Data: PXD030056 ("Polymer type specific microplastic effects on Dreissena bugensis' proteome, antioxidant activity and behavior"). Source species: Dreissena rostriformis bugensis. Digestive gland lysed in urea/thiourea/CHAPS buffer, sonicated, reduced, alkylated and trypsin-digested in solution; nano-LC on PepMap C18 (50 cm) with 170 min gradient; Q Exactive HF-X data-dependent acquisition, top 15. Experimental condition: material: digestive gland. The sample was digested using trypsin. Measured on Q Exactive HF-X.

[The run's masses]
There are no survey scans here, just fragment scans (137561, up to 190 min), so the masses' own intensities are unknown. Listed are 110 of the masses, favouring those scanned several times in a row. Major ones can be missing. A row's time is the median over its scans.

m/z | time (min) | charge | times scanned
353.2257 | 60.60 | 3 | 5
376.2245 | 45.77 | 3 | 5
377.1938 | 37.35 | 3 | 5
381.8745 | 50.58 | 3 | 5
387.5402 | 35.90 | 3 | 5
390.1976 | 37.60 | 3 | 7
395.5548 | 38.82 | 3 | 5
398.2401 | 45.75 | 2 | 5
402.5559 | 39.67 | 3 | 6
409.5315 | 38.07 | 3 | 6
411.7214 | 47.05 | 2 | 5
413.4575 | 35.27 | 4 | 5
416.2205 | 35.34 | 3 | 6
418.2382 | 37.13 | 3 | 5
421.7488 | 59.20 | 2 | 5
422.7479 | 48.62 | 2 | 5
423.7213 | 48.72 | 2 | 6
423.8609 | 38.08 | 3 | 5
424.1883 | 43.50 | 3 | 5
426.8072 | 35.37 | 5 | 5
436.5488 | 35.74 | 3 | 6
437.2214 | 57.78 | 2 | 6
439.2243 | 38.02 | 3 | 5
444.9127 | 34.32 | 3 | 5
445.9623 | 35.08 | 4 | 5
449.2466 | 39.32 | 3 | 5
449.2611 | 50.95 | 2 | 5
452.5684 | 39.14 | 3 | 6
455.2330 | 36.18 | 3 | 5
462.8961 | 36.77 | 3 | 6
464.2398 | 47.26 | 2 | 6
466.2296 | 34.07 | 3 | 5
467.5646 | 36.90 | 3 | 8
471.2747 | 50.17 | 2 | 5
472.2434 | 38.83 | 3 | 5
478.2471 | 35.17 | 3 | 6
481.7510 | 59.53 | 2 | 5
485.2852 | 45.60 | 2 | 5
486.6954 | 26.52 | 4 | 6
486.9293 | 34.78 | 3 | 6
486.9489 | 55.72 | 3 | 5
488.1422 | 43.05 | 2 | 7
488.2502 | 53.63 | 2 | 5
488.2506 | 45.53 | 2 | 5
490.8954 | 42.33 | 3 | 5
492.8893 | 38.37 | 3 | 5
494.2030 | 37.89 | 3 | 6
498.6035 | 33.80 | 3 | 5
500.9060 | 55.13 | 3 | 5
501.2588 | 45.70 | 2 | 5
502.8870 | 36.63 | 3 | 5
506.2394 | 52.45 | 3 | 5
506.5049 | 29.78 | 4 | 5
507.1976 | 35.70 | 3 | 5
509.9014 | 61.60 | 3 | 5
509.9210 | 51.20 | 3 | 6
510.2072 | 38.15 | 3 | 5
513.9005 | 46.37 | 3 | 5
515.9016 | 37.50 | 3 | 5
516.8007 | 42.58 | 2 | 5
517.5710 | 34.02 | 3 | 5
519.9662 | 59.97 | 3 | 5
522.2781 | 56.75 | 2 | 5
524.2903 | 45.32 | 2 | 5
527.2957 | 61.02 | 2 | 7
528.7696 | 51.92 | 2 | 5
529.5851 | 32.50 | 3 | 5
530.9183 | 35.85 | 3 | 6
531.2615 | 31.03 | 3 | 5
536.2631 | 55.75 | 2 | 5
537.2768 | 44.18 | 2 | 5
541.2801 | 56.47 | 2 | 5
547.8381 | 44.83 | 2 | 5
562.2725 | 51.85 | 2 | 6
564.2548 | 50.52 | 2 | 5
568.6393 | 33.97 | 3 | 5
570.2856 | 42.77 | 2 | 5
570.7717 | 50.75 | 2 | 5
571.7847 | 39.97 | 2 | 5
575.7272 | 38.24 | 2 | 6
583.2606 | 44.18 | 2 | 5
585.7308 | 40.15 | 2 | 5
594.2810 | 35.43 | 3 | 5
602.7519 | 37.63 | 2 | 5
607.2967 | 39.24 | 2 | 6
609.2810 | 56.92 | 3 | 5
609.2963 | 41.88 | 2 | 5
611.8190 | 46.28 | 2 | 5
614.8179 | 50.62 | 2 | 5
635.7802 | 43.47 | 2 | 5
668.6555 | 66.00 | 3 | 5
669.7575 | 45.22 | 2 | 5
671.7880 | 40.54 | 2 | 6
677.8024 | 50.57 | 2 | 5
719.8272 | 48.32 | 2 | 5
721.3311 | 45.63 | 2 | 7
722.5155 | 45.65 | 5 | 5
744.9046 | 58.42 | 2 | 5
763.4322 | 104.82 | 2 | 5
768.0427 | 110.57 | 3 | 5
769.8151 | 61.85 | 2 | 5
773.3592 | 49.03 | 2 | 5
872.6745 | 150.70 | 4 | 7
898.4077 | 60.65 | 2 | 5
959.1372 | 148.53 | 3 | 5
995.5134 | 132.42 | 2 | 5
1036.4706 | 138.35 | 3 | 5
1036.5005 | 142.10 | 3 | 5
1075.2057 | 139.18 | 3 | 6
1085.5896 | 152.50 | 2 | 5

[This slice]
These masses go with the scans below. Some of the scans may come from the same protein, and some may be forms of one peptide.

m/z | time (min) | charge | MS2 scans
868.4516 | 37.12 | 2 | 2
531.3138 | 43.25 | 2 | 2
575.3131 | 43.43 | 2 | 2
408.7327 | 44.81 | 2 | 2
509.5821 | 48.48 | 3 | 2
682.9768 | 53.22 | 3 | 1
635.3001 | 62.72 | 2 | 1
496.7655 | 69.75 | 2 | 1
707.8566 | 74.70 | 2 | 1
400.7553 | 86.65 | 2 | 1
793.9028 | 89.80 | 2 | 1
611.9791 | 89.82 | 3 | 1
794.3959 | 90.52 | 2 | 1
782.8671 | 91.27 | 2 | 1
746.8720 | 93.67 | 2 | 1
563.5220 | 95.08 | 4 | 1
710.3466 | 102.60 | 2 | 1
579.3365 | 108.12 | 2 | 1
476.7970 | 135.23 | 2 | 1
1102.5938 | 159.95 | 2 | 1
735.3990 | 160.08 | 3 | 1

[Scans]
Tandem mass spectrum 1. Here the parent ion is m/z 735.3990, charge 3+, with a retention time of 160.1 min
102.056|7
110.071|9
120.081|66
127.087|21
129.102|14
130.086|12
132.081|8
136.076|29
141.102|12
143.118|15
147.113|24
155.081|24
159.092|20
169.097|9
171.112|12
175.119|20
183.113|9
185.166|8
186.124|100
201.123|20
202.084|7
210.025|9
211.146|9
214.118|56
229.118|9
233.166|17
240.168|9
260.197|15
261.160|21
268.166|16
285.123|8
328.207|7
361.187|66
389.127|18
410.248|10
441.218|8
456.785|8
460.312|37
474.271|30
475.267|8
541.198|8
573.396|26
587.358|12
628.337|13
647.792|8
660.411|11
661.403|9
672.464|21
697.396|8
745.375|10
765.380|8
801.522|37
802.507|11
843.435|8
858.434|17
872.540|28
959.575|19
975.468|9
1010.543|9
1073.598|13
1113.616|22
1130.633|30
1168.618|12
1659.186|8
Rank 1: NVFLLTDGDVGNSAQ[Deamidated]VISLIK 98%
From: von Willebrand factor A domain-containing protein 5A-like (DPMN_108447, A0A9D4K8V2, Dreissena polymorpha)
Matched peaks: 120.081 -> imm(F), 129.102 -> y1-H2O, 130.086 -> y1-NH3, 147.113 -> y1, 183.113 -> internal IS-H2O, 186.124 -> a2, 201.123 -> internal IS, 202.084 -> internal NS, 214.118 -> b2, 229.118 -> internal Q[Deamidated]V, 233.166 -> internal FL-CO, 260.197 -> y2, 261.160 -> internal FL, 361.187 -> b3, 389.127 -> internal TDGD, 460.312 -> y4, 474.271 -> b4, 573.396 -> y5, 587.358 -> b5, 672.464 -> y6, 872.540 -> y8, 959.575 -> y9, 1113.616 -> y11-NH3, 1130.633 -> y11

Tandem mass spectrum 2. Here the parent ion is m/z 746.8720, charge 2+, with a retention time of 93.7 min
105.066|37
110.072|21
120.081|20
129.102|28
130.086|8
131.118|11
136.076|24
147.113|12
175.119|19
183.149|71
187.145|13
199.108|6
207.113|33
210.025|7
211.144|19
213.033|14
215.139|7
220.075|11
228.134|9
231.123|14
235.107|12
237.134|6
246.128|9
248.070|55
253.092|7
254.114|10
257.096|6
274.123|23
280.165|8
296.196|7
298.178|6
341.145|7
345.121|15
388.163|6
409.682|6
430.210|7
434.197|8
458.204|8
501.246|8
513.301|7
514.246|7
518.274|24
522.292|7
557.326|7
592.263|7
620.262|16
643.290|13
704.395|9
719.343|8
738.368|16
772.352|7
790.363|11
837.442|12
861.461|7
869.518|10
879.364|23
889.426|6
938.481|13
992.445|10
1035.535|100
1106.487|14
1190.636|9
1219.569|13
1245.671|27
Rank 1: SC[Carbamidomethyl]PIPTVSEEFVK 99%
From: von Willebrand factor A domain-containing protein 5A-like (DPMN_108447, A0A9D4K8V2, Dreissena polymorpha)
Matched peaks: 120.081 -> imm(F), 129.102 -> y1-H2O, 130.086 -> y1-NH3, 147.113 -> y1, 220.075 -> a2, 248.070 -> b2, 280.165 -> internal PTV-H2O, 298.178 -> internal PTV, 345.121 -> b3, 430.210 -> a4, 458.204 -> b4, 514.246 -> internal PTVSE, 518.274 -> y9^2, 522.292 -> y4, 643.290 -> internal PTVSEE, 738.368 -> y6, 837.442 -> y7, 938.481 -> y8, 1035.535 -> y9, 1245.671 -> y11

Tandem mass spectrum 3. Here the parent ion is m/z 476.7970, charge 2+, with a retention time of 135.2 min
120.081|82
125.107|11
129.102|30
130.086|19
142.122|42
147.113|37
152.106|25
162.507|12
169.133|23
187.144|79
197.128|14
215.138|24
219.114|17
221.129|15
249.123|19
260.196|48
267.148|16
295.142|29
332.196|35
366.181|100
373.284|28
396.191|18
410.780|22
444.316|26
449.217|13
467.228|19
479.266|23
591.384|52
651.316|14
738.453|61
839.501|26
Rank 1: LTFFALLK 99%
From: von Willebrand factor A domain-containing protein 5A-like (DPMN_108447, A0A9D4K8V2, Dreissena polymorpha)
Matched peaks: 120.081 -> imm(F), 129.102 -> y1-H2O, 130.086 -> y1-NH3, 147.113 -> y1, 187.144 -> a2, 197.128 -> b2-H2O, 215.138 -> b2, 219.114 -> internal FA, 221.129 -> internal TF-CO, 249.123 -> internal TF, 260.196 -> y2, 267.148 -> internal FF-CO, 295.142 -> internal FF, 332.196 -> internal FAL, 366.181 -> internal FFA, 373.284 -> y3, 396.191 -> internal TFF, 444.316 -> y4, 467.228 -> internal TFFA, 479.266 -> internal FFAL, 591.384 -> y5, 738.453 -> y6, 839.501 -> y7

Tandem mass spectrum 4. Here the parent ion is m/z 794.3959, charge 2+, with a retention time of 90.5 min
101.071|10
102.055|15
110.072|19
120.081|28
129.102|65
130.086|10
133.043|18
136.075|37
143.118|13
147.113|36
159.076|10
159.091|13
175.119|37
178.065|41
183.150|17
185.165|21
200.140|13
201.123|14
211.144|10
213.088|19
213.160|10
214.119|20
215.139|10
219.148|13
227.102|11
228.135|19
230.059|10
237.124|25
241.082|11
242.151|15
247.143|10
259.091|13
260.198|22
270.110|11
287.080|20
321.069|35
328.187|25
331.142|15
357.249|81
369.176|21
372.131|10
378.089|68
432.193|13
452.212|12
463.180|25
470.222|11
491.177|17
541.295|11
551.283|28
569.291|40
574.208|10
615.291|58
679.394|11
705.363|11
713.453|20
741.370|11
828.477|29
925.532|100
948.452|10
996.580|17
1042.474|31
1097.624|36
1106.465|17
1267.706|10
Rank 1: C[Carbamidomethyl]C[Carbamidomethyl]GLTAPN[Deamidated]GVTVPLK 99%
From: von Willebrand factor A domain-containing protein 5A-like (DPMN_108447, A0A9D4K8V2, Dreissena polymorpha)
Matched peaks: 129.102 -> y1-H2O, 130.086 -> y1-NH3, 133.043 -> a1, 147.113 -> y1, 260.198 -> y2, 270.110 -> internal PN[Deamidated]G, 321.069 -> b2, 331.142 -> internal C[Carbamidomethyl]GL, 357.249 -> y3, 369.176 -> internal PN[Deamidated]GV, 378.089 -> b3, 432.193 -> internal C[Carbamidomethyl]GLT, 463.180 -> a4, 470.222 -> internal PN[Deamidated]GVT, 491.177 -> b4, 569.291 -> internal PN[Deamidated]GVTV, 574.208 -> b5-H2O, 705.363 -> y14-H2O^2, 713.453 -> y7, 828.477 -> y8, 925.532 -> y9, 996.580 -> y10, 1097.624 -> y11, 1267.706 -> y13

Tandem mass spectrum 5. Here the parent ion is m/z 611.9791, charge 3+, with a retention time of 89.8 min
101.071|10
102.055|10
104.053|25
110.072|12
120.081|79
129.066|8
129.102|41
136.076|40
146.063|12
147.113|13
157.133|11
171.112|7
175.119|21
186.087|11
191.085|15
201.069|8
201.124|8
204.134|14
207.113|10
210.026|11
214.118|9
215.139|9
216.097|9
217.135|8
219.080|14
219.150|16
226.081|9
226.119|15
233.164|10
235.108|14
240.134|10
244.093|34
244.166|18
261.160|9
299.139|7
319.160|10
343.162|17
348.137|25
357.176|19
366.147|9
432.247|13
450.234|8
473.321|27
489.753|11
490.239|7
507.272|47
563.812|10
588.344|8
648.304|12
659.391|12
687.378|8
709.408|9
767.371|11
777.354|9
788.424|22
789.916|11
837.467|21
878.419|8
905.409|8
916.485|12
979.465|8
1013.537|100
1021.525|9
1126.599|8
Rank 1: MSFVNELPQEADGKLR 99%
From: von Willebrand factor A domain-containing protein 5A-like (DPMN_108447, A0A9D4K8V2, Dreissena polymorpha)
Matched peaks: 101.071 -> imm(Q), 102.055 -> imm(E), 104.053 -> imm(M), 120.081 -> imm(F), 175.119 -> y1, 191.085 -> a2, 201.069 -> b2-H2O, 207.113 -> internal SF-CO, 214.118 -> internal VN, 216.097 -> internal NE-CO, 219.080 -> b2, 226.081 -> internal NE-H2O, 226.119 -> internal PQ, 235.108 -> internal SF, 244.093 -> internal NE, 343.162 -> internal VNE, 348.137 -> b3-H2O, 357.176 -> internal NEL, 366.147 -> b3, 450.234 -> y8-NH3^2, 473.321 -> y4, 507.272 -> y9^2, 563.812 -> y10^2, 588.344 -> y5, 659.391 -> y6, 788.424 -> y7, 916.485 -> y8, 1013.537 -> y9

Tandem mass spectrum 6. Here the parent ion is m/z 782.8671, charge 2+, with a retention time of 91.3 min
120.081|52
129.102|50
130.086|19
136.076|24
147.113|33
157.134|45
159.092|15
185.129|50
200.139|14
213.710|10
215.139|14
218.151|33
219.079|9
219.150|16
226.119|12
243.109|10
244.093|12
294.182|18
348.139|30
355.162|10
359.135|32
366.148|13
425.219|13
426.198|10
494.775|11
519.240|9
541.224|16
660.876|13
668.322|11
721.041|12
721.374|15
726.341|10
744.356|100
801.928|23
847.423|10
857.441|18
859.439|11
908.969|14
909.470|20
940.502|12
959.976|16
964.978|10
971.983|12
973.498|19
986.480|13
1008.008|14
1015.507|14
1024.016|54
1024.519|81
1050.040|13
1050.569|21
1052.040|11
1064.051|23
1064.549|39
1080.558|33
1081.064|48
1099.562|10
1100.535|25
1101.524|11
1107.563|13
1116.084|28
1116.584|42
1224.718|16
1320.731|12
Against scan 5, the neutral mass is about 269.20 Da lighter. The peaks in common include that scan's b2 and b3. Shifted by that mass: scan 5's y7 to 519.240 (y5 here), y9 to 744.356 (y7 here).
Rank 1: MSFVNELPQEADGK 99%
From: von Willebrand factor A domain-containing protein 5A-like (DPMN_108447, A0A9D4K8V2, Dreissena polymorpha)
Matched peaks: 120.081 -> imm(F), 129.102 -> y1-H2O, 130.086 -> y1-NH3, 147.113 -> y1, 219.079 -> b2, 244.093 -> internal ADG, 348.139 -> b3-H2O, 355.162 -> internal PQE, 366.148 -> b3, 426.198 -> internal PQEA, 519.240 -> y5, 541.224 -> internal PQEAD, 726.341 -> y7-H2O, 744.356 -> y7, 857.441 -> y8, 986.480 -> y9, 1100.535 -> y10

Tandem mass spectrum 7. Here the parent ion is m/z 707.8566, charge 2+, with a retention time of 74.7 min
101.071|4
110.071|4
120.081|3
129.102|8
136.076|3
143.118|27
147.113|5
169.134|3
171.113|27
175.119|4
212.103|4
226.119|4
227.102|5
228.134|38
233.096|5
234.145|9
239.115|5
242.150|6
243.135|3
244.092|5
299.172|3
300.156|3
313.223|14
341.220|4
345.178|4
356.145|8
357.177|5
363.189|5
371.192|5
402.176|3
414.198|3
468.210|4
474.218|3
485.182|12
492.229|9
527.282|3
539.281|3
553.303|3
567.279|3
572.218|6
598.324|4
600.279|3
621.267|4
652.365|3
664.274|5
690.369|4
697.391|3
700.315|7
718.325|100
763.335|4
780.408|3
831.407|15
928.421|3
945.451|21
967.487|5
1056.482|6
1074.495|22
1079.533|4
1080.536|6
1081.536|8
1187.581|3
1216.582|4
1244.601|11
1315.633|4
Rank 1: VAGLENLPEEESK 99%
From: NADH dehydrogenase [ubiquinone] 1 alpha subcomplex subunit 1 (DPMN_135471, A0A9D4JFU0, Dreissena polymorpha)
Matched peaks: 129.102 -> y1-H2O, 143.118 -> a2, 147.113 -> y1, 171.113 -> b2, 227.102 -> internal PE, 228.134 -> b3, 234.145 -> y2, 242.150 -> internal AGL, 243.135 -> internal LE, 244.092 -> internal EN, 300.156 -> internal GLE, 313.223 -> a4, 341.220 -> b4, 345.178 -> y3-H2O, 356.145 -> internal PEE, 357.177 -> internal LEN, 363.189 -> y3, 371.192 -> internal AGLE, 414.198 -> internal GLEN, 474.218 -> y4-H2O, 492.229 -> y4, 567.279 -> b6-NH3, 572.218 -> internal PEEES, 621.267 -> y5, 697.391 -> b7, 700.315 -> y6-H2O, 718.325 -> y6, 831.407 -> y7, 928.421 -> y8-NH3, 945.451 -> y8, 1056.482 -> y9-H2O, 1074.495 -> y9, 1187.581 -> y10, 1244.601 -> y11, 1315.633 -> y12

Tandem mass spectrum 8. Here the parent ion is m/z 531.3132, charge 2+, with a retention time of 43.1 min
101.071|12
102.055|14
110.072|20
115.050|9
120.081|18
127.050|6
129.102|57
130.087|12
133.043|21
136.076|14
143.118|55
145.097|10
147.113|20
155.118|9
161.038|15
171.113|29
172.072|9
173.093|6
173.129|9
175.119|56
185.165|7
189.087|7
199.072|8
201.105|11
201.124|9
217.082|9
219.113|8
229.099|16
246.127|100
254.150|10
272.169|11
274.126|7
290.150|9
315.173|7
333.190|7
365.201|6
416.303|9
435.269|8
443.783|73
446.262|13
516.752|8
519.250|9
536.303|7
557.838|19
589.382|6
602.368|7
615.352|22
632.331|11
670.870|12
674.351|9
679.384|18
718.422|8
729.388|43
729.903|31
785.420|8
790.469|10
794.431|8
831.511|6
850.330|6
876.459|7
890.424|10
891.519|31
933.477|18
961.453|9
Rank 1: AVTSDKLSLK 90%
From: von Willebrand factor A domain-containing protein 5A-like (DPMN_108447, A0A9D4K8V2, Dreissena polymorpha)
Matched peaks: 129.102 -> y1-H2O, 130.087 -> y1-NH3, 143.118 -> a2, 147.113 -> y1, 171.113 -> b2, 254.150 -> b3-H2O, 446.262 -> y8^2, 790.469 -> y7, 891.519 -> y8

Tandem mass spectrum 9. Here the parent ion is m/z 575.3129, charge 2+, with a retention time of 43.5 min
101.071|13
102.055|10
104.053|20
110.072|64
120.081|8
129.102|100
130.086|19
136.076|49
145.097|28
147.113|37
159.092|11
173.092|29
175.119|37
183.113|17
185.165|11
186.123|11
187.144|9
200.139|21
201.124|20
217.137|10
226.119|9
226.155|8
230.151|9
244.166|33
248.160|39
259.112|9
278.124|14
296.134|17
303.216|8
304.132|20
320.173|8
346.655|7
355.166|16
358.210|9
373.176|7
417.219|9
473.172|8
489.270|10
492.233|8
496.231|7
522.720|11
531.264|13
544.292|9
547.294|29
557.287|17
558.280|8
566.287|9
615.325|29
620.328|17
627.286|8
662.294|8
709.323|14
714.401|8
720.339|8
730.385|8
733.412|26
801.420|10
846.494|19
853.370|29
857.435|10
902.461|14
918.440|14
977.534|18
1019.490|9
Rank 1: TAMLLKEDTK 99%
From: von Willebrand factor A domain-containing protein 5A-like (DPMN_108447, A0A9D4K8V2, Dreissena polymorpha)
Matched peaks: 102.055 -> imm(E), 104.053 -> imm(M), 129.102 -> y1-H2O, 130.086 -> y1-NH3, 145.097 -> a2, 147.113 -> y1, 173.092 -> b2, 230.151 -> y2-H2O, 248.160 -> y2, 304.132 -> b3, 417.219 -> b4, 489.270 -> y8^2, 492.233 -> y4, 620.328 -> y5, 733.412 -> y6, 846.494 -> y7, 902.461 -> b8, 977.534 -> y8

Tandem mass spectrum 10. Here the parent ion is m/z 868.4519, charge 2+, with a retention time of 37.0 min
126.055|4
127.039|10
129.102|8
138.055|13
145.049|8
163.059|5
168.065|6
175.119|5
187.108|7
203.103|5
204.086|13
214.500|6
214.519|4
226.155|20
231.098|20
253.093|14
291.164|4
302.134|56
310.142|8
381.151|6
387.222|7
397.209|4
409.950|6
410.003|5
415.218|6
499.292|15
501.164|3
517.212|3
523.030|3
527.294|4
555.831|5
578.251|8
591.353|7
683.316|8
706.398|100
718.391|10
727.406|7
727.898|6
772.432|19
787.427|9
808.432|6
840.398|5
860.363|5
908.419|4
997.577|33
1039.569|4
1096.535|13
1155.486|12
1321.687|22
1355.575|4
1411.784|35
Rank 1: none found

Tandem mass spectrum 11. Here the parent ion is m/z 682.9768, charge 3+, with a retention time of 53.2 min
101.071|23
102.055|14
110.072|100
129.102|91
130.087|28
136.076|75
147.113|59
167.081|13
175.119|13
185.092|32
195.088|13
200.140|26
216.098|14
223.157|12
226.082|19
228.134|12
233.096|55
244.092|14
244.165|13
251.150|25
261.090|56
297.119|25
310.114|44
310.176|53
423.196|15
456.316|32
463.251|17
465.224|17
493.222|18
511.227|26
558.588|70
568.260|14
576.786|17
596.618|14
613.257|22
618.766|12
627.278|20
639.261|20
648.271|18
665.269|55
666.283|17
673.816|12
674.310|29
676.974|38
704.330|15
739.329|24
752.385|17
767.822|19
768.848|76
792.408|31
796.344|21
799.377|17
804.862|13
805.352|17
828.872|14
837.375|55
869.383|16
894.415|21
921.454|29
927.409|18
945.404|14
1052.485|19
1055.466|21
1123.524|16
Rank 1: EMLHGDPDREDVTNQYK 99%
From: Transglutaminase-like domain-containing protein (DPMN_169876, A0A9D4DXB5, Dreissena polymorpha)
Matched peaks: 101.071 -> imm(Q), 102.055 -> a1, 110.072 -> imm(H), 129.102 -> y1-H2O, 130.087 -> y1-NH3, 136.076 -> imm(Y), 147.113 -> y1, 195.088 -> internal HG, 216.098 -> internal TN, 223.157 -> internal LH-CO, 233.096 -> a2, 251.150 -> internal LH, 261.090 -> b2, 310.114 -> internal HGD, 310.176 -> y2, 423.196 -> internal LHGD, 493.222 -> b4-H2O, 511.227 -> b4, 558.588 -> y14^3, 568.260 -> b5, 576.786 -> y9^2, 613.257 -> internal PDRED, 639.261 -> b11-H2O^2, 648.271 -> b11^2, 665.269 -> b6-H2O, 673.816 -> y11-H2O^2, 674.310 -> y11-NH3^2, 676.974 -> precursor-H2O^3, 739.329 -> b13-H2O^2, 752.385 -> y6, 768.848 -> y13^2, 796.344 -> b14-H2O^2, 805.352 -> b14^2, 828.872 -> y14-NH3^2, 837.375 -> y14^2, 869.383 -> b15^2

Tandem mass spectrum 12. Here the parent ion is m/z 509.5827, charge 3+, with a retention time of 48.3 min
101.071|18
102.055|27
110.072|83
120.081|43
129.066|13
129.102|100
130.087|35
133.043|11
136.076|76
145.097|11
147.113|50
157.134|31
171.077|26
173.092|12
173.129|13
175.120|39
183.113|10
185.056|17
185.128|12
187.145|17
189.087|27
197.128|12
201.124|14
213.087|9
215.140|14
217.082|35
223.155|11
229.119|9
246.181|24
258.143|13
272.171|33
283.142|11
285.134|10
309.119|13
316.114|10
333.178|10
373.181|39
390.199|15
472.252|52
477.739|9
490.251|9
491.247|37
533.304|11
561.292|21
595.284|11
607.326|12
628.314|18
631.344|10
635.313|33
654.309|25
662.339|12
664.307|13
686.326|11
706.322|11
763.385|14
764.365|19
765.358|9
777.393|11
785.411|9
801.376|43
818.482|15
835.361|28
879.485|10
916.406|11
Rank 1: RTDVYETTAEDVK 99%
From: Transglutaminase-like domain-containing protein (DPMN_169876, A0A9D4DXB5, Dreissena polymorpha)
Matched peaks: 102.055 -> imm(E), 129.102 -> y1-H2O, 130.087 -> y1-NH3, 136.076 -> imm(Y), 147.113 -> y1, 246.181 -> y2, 316.114 -> internal AED, 373.181 -> b3, 472.252 -> b4, 490.251 -> y4, 561.292 -> y5, 635.313 -> b5, 662.339 -> y6, 763.385 -> y7, 764.365 -> b6
Another precursor seems to contribute: TDFYTGGEK, 2+, precursor 509.23. Ions: 217.082 -> b2, 333.178 -> y3, 390.199 -> y4, 491.247 -> y5, 654.309 -> y6, 801.376 -> y7, 916.406 -> y8

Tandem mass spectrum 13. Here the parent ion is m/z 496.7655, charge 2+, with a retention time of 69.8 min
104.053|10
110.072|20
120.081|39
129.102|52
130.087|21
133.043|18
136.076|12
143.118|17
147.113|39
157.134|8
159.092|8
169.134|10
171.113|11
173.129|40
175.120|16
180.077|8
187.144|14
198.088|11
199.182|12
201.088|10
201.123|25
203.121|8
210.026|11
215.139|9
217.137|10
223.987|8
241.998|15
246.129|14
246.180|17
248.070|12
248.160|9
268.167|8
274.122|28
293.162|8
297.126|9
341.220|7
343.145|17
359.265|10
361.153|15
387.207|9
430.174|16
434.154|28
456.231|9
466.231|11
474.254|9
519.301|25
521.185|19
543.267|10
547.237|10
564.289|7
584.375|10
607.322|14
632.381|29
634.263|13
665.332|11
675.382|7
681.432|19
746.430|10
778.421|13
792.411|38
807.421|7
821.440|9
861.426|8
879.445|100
Rank 1: ISC[Carbamidomethyl]VC[Propionamide]IVK 75%
From: a variant or close relative of Transglutaminase-like domain-containing protein (DPMN_169876, A0A9D4DXB5, Dreissena polymorpha), if the peptide is right
Matched peaks: 129.102 -> y1-H2O, 130.087 -> y1-NH3, 133.043 -> imm(C(cam)), 147.113 -> y1, 173.129 -> a2, 201.123 -> b2, 246.180 -> y2, 343.145 -> b3-H2O, 359.265 -> y3, 361.153 -> b3, 387.207 -> internal VC[Propionamide]I, 434.154 -> internal C[Carbamidomethyl]VC[Propionamide], 521.185 -> internal SC[Carbamidomethyl]VC[Propionamide], 547.237 -> internal C[Carbamidomethyl]VC[Propionamide]I, 632.381 -> y5, 634.263 -> b5, 792.411 -> y6, 861.426 -> y7-H2O, 879.445 -> y7

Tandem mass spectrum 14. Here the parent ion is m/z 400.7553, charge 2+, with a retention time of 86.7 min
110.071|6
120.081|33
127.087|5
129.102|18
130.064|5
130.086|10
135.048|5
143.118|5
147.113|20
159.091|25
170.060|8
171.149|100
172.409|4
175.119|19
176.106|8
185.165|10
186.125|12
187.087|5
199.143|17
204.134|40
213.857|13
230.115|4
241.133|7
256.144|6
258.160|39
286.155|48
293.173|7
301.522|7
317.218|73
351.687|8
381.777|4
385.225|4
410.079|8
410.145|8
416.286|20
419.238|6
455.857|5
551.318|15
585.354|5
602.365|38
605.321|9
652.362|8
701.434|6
Rank 1: VVWVLGK 99%
From: Transglutaminase-like domain-containing protein (DPMN_169876, A0A9D4DXB5, Dreissena polymorpha)
Matched peaks: 129.102 -> y1-H2O, 130.086 -> y1-NH3, 147.113 -> y1, 159.091 -> imm(W), 171.149 -> a2, 186.125 -> y2-H2O, 199.143 -> b2, 204.134 -> y2, 258.160 -> internal VW-CO, 286.155 -> internal VW, 293.173 -> y5-NH3^2, 317.218 -> y3, 385.225 -> b3, 416.286 -> y4, 602.365 -> y5, 701.434 -> y6

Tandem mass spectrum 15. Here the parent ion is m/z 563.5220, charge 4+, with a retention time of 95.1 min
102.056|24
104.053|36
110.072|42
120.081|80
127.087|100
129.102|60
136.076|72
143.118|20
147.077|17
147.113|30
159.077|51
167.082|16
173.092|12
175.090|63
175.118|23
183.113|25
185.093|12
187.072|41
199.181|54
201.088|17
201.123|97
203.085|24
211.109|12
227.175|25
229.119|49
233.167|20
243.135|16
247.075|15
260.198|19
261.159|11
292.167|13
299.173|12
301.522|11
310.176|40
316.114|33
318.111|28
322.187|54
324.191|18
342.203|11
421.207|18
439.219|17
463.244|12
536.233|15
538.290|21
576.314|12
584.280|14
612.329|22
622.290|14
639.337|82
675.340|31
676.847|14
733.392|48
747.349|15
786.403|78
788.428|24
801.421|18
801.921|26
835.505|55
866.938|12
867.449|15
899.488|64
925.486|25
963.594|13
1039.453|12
Rank 1: AMEADMGGTEMYKPLEHVLK picked at isotope +1 90%
From: von Willebrand factor A domain-containing protein 5A-like (DPMN_108447, A0A9D4K8V2, Dreissena polymorpha)
Matched peaks: 102.056 -> imm(E), 104.053 -> imm(M), 110.072 -> imm(H), 129.102 -> y1-H2O, 136.076 -> imm(Y), 147.113 -> y1, 175.090 -> a2, 203.085 -> b2, 260.198 -> y2, 801.421 -> y14^2, 801.921 -> y14^2+i, 835.505 -> y7, 866.938 -> y15^2, 963.594 -> y8

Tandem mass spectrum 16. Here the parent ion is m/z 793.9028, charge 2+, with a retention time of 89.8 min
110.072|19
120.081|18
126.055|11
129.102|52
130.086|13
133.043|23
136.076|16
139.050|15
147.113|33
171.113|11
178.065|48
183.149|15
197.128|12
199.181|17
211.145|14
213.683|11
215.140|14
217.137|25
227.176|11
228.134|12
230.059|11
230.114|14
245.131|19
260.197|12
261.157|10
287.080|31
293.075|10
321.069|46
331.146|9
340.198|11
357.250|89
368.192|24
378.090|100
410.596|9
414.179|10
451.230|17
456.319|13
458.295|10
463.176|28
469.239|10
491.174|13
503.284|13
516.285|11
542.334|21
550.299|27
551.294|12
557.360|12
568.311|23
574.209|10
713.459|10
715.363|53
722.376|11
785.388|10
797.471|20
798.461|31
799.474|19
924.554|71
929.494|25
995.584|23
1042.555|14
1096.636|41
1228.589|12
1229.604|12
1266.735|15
Relative to scan 4, the neutral mass is about 0.99 Da lighter. Recurring here: that scan's b2, b3, b4, y1, y2, y3 and y7. Moved by the same mass: that scan's y9 to 924.554, y10 to 995.584, y11 to 1096.636, y13 to 1266.735.
Rank 1: C[Carbamidomethyl]C[Carbamidomethyl]GLTAPNGVTVPLK 99%
From: von Willebrand factor A domain-containing protein 5A-like (DPMN_108447, A0A9D4K8V2, Dreissena polymorpha)
Matched peaks: 129.102 -> y1-H2O, 130.086 -> y1-NH3, 133.043 -> a1, 147.113 -> y1, 260.197 -> y2, 293.075 -> a2, 321.069 -> b2, 331.146 -> internal C[Carbamidomethyl]GL, 357.250 -> y3, 368.192 -> internal PNGV, 378.090 -> b3, 456.319 -> y4, 463.176 -> a4, 469.239 -> internal PNGVT, 491.174 -> b4, 557.360 -> y5, 568.311 -> internal PNGVTV, 574.209 -> b5-H2O, 713.459 -> y7, 785.388 -> precursor-NH3^2, 924.554 -> y9, 995.584 -> y10, 1096.636 -> y11, 1266.735 -> y13

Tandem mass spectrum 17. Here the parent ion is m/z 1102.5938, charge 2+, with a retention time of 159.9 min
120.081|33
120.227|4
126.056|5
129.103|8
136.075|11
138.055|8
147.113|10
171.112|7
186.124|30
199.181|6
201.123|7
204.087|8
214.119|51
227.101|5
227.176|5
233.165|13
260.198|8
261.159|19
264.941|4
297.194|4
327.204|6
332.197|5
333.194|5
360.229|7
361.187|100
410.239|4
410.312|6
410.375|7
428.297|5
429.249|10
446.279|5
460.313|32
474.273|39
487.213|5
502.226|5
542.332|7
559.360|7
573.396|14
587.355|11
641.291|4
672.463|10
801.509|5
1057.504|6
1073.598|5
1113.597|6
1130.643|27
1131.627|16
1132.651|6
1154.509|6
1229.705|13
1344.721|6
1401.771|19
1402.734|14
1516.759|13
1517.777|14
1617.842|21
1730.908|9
The same neutral mass as scan 1, in a different charge state and at about the same time. Recurring here: scan 1's b4, b5, y1, y2, y4, y5, y6 and y11.
Rank 1: NVFLLTDGDVGNSAQ[Deamidated]VISLIK 90%; else NVFLLTDGDVGN[Deamidated]SAQVISLIK 10%
The site of the modification is ambiguous.
From: von Willebrand factor A domain-containing protein 5A-like (DPMN_108447, A0A9D4K8V2, Dreissena polymorpha)
Matched peaks for the first candidate: 120.081 -> imm(F), 129.103 -> y1-H2O, 147.113 -> y1, 186.124 -> a2, 199.181 -> internal LL-CO, 201.123 -> internal IS, 214.119 -> b2, 227.176 -> internal LL, 233.165 -> internal FL-CO, 260.198 -> y2, 261.159 -> internal FL, 333.194 -> a3, 360.229 -> internal VFL, 361.187 -> b3, 446.279 -> a4, 460.313 -> y4, 474.273 -> b4, 559.360 -> a5, 573.396 -> y5, 587.355 -> b5, 672.463 -> y6, 801.509 -> y7, 1057.504 -> b10-NH3, 1113.597 -> y11-NH3, 1130.643 -> y11, 1229.705 -> y12, 1344.721 -> y13, 1401.771 -> y14, 1516.759 -> y15, 1617.842 -> y16, 1730.908 -> y17

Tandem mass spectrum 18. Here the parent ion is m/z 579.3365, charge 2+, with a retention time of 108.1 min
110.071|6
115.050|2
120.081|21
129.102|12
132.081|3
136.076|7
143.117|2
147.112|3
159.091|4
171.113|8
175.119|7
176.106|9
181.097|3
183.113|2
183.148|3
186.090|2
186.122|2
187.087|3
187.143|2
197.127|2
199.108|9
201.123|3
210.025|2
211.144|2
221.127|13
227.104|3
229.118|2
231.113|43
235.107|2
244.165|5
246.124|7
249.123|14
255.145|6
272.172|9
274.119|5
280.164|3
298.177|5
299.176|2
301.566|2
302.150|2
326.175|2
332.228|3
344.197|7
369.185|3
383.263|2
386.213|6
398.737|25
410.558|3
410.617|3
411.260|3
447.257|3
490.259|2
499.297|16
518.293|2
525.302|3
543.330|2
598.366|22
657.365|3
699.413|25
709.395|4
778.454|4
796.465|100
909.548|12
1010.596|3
Rank 1: FTLPTVLNPR 99%
From: von Willebrand factor A domain-containing protein 5A-like (DPMN_108447, A0A9D4K8V2, Dreissena polymorpha)
Matched peaks: 120.081 -> imm(F), 171.113 -> internal PT-CO, 175.119 -> y1, 181.097 -> internal PT-H2O, 183.113 -> internal TV-H2O, 183.148 -> internal LP-CO, 199.108 -> internal PT, 201.123 -> internal TV, 211.144 -> internal LP, 221.127 -> a2, 231.113 -> b2-H2O, 249.123 -> b2, 255.145 -> y2-NH3, 272.172 -> y2, 280.164 -> internal PTV-H2O, 298.177 -> internal PTV, 344.197 -> b3-H2O, 369.185 -> y3-NH3, 386.213 -> y3, 398.737 -> y7^2, 411.260 -> internal LPTV, 499.297 -> y4, 525.302 -> internal PTVLN, 598.366 -> y5, 699.413 -> y6, 778.454 -> y7-H2O, 796.465 -> y7, 909.548 -> y8, 1010.596 -> y9

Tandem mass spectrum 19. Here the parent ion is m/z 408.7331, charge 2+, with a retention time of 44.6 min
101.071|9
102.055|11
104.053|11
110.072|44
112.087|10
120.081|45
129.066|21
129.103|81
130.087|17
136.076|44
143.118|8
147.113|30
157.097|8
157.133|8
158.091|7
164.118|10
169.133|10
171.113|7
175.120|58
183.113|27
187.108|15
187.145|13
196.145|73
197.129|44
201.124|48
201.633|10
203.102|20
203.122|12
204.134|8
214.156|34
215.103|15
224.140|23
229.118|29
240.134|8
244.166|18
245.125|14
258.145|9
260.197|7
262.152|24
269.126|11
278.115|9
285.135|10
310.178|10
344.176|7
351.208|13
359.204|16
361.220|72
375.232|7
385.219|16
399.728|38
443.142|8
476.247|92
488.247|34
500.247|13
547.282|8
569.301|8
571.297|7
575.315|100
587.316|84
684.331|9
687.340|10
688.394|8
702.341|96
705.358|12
Rank 1: QIVDVSR 99%
From: von Willebrand factor A domain-containing protein 5A-like (DPMN_108447, A0A9D4K8V2, Dreissena polymorpha)
Matched peaks: 101.071 -> a1, 112.087 -> imm(R-NH3), 158.091 -> y1-NH3, 175.120 -> y1, 214.156 -> a2, 224.140 -> b2-H2O, 245.125 -> y2-NH3, 262.152 -> y2, 361.220 -> y3, 399.728 -> precursor-H2O^2, 476.247 -> y4, 575.315 -> y5, 688.394 -> y6

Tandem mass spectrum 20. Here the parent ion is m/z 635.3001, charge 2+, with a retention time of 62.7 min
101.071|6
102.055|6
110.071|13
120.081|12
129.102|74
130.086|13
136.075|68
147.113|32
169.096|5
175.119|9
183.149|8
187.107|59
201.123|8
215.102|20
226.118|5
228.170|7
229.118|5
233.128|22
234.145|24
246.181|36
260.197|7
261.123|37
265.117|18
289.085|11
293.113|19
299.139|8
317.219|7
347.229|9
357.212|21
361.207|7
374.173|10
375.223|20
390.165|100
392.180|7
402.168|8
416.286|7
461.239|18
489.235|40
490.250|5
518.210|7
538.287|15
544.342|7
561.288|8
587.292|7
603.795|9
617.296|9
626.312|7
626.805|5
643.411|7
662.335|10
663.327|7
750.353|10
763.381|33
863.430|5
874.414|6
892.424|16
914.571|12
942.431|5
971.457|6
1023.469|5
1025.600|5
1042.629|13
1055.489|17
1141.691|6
Against scan 12, this peptide measures about 257.14 Da lighter. Shared peaks include that scan's y1, y2, y4, y5, y6 and y7.
Rank 1: DVYETTAEDVK 90%
From: Transglutaminase-like domain-containing protein (DPMN_169876, A0A9D4DXB5, Dreissena polymorpha)
Matched peaks: 102.055 -> imm(E), 129.102 -> y1-H2O, 130.086 -> y1-NH3, 136.075 -> imm(Y), 147.113 -> y1, 187.107 -> a2, 215.102 -> b2, 228.170 -> y2-H2O, 246.181 -> y2, 361.207 -> y3, 374.173 -> internal VYE-H2O, 392.180 -> internal VYE, 490.250 -> y4, 561.288 -> y5, 662.335 -> y6, 763.381 -> y7, 874.414 -> y8-H2O, 892.424 -> y8, 1055.489 -> y9

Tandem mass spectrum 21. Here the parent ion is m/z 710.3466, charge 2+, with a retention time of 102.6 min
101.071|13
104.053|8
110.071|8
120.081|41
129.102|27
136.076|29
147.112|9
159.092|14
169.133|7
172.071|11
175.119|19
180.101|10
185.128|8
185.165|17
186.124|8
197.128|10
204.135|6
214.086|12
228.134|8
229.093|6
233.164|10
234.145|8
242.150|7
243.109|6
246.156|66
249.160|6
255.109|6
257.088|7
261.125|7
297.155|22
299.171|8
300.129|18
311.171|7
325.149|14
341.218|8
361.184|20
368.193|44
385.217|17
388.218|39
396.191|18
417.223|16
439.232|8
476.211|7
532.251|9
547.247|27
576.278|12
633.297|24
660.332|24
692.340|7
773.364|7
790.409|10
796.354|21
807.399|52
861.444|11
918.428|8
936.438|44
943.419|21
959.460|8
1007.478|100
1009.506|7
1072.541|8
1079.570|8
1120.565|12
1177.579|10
Rank 1: AGNGLAEFIADDAR 99%
From: von Willebrand factor A domain-containing protein 5A-like (DPMN_108447, A0A9D4K8V2, Dreissena polymorpha)
Matched peaks: 101.071 -> a2, 120.081 -> imm(F), 172.071 -> internal GN, 175.119 -> y1, 185.128 -> internal LA, 229.093 -> internal GNG, 242.150 -> internal GLA, 243.109 -> b3, 246.156 -> y2, 300.129 -> b4, 361.184 -> y3, 396.191 -> b5-NH3, 476.211 -> y4, 547.247 -> y5, 660.332 -> y6, 807.399 -> y7, 918.428 -> y8-H2O, 936.438 -> y8, 1007.478 -> y9, 1120.565 -> y10, 1177.579 -> y11

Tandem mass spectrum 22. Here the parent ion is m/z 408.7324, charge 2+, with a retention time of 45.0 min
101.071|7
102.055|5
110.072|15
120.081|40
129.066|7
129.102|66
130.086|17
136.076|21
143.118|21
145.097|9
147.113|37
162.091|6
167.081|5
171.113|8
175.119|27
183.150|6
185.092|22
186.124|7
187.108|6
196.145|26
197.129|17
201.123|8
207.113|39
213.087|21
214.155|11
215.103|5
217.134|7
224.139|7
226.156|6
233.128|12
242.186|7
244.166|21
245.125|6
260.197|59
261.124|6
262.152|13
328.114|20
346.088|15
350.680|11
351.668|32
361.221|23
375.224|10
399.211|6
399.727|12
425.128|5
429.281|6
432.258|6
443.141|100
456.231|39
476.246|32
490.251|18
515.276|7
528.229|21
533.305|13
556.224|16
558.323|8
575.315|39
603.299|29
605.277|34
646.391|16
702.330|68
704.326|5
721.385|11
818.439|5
Same precursor as scan 19 and at about the same time. Shared peaks include scan 19's y1, y2, y3, y4 and y5.
Rank 1: QIVDVSR 90%
From: von Willebrand factor A domain-containing protein 5A-like (DPMN_108447, A0A9D4K8V2, Dreissena polymorpha)
Matched peaks: 101.071 -> a1, 175.119 -> y1, 214.155 -> a2, 224.139 -> b2-H2O, 245.125 -> y2-NH3, 262.152 -> y2, 361.221 -> y3, 399.727 -> precursor-H2O^2, 476.246 -> y4, 575.315 -> y5

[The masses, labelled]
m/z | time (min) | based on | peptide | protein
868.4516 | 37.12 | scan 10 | unassigned | -
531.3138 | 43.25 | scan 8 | AVTSDKLSLK | von Willebrand factor A domain-containing protein 5A-like (A0A9D4K8V2)
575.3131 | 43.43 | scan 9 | TAMLLKEDTK | von Willebrand factor A domain-containing protein 5A-like (A0A9D4K8V2)
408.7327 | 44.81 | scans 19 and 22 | QIVDVSR | von Willebrand factor A domain-containing protein 5A-like (A0A9D4K8V2)
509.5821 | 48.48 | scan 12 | RTDVYETTAEDVK | Transglutaminase-like domain-containing protein (A0A9D4DXB5)
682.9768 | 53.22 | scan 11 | EMLHGDPDREDVTNQYK | Transglutaminase-like domain-containing protein (A0A9D4DXB5)
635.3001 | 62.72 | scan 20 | DVYETTAEDVK | Transglutaminase-like domain-containing protein (A0A9D4DXB5)
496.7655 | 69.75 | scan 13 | ISC[Carbamidomethyl]VC[Propionamide]IVK (uncertain) | a variant or close relative of Transglutaminase-like domain-containing protein (A0A9D4DXB5), if the peptide is right
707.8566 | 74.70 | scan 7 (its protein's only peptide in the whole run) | VAGLENLPEEESK | NADH dehydrogenase [ubiquinone] 1 alpha subcomplex subunit 1 (A0A9D4JFU0) (rests on one peptide)
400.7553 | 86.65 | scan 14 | VVWVLGK | Transglutaminase-like domain-containing protein (A0A9D4DXB5)
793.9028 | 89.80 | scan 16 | C[Carbamidomethyl]C[Carbamidomethyl]GLTAPNGVTVPLK | von Willebrand factor A domain-containing protein 5A-like (A0A9D4K8V2)
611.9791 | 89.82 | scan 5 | MSFVNELPQEADGKLR | von Willebrand factor A domain-containing protein 5A-like (A0A9D4K8V2)
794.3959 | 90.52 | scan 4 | C[Carbamidomethyl]C[Carbamidomethyl]GLTAPN[Deamidated]GVTVPLK | von Willebrand factor A domain-containing protein 5A-like (A0A9D4K8V2)
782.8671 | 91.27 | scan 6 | MSFVNELPQEADGK | von Willebrand factor A domain-containing protein 5A-like (A0A9D4K8V2)
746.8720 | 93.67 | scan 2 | SC[Carbamidomethyl]PIPTVSEEFVK | von Willebrand factor A domain-containing protein 5A-like (A0A9D4K8V2)
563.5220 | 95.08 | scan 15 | AMEADMGGTEMYKPLEHVLK picked at isotope +1 | von Willebrand factor A domain-containing protein 5A-like (A0A9D4K8V2)
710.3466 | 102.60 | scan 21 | AGNGLAEFIADDAR | von Willebrand factor A domain-containing protein 5A-like (A0A9D4K8V2)
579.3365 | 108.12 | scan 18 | FTLPTVLNPR | von Willebrand factor A domain-containing protein 5A-like (A0A9D4K8V2)
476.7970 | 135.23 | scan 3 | LTFFALLK | von Willebrand factor A domain-containing protein 5A-like (A0A9D4K8V2)
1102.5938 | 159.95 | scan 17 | NVFLLTDGDVGNSAQ[Deamidated]VISLIK (site uncertain) | von Willebrand factor A domain-containing protein 5A-like (A0A9D4K8V2)
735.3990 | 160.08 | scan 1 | NVFLLTDGDVGNSAQ[Deamidated]VISLIK | von Willebrand factor A domain-containing protein 5A-like (A0A9D4K8V2)

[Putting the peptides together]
- Scans 1, 2, 3, 4, 5, 6, 8, 9, 15, 16, 17, 18, 19, 21 and 22: 12 peptides of von Willebrand factor A domain-containing protein 5A-like (DPMN_108447, A0A9D4K8V2, Dreissena polymorpha). These scans cover residues 16-30, 108-117, 139-164, 204-213, 356-375, 384-404, 432-445, 494-501, 588-594 and 623-635 of its 675 residues.
- Scans 11, 12, 14 and 20: 4 peptides of Transglutaminase-like domain-containing protein (DPMN_169876, A0A9D4DXB5, Dreissena polymorpha). These scans cover residues 476-482, 513-529 and 550-562 of its 771 residues. Scan 13 may belong here too.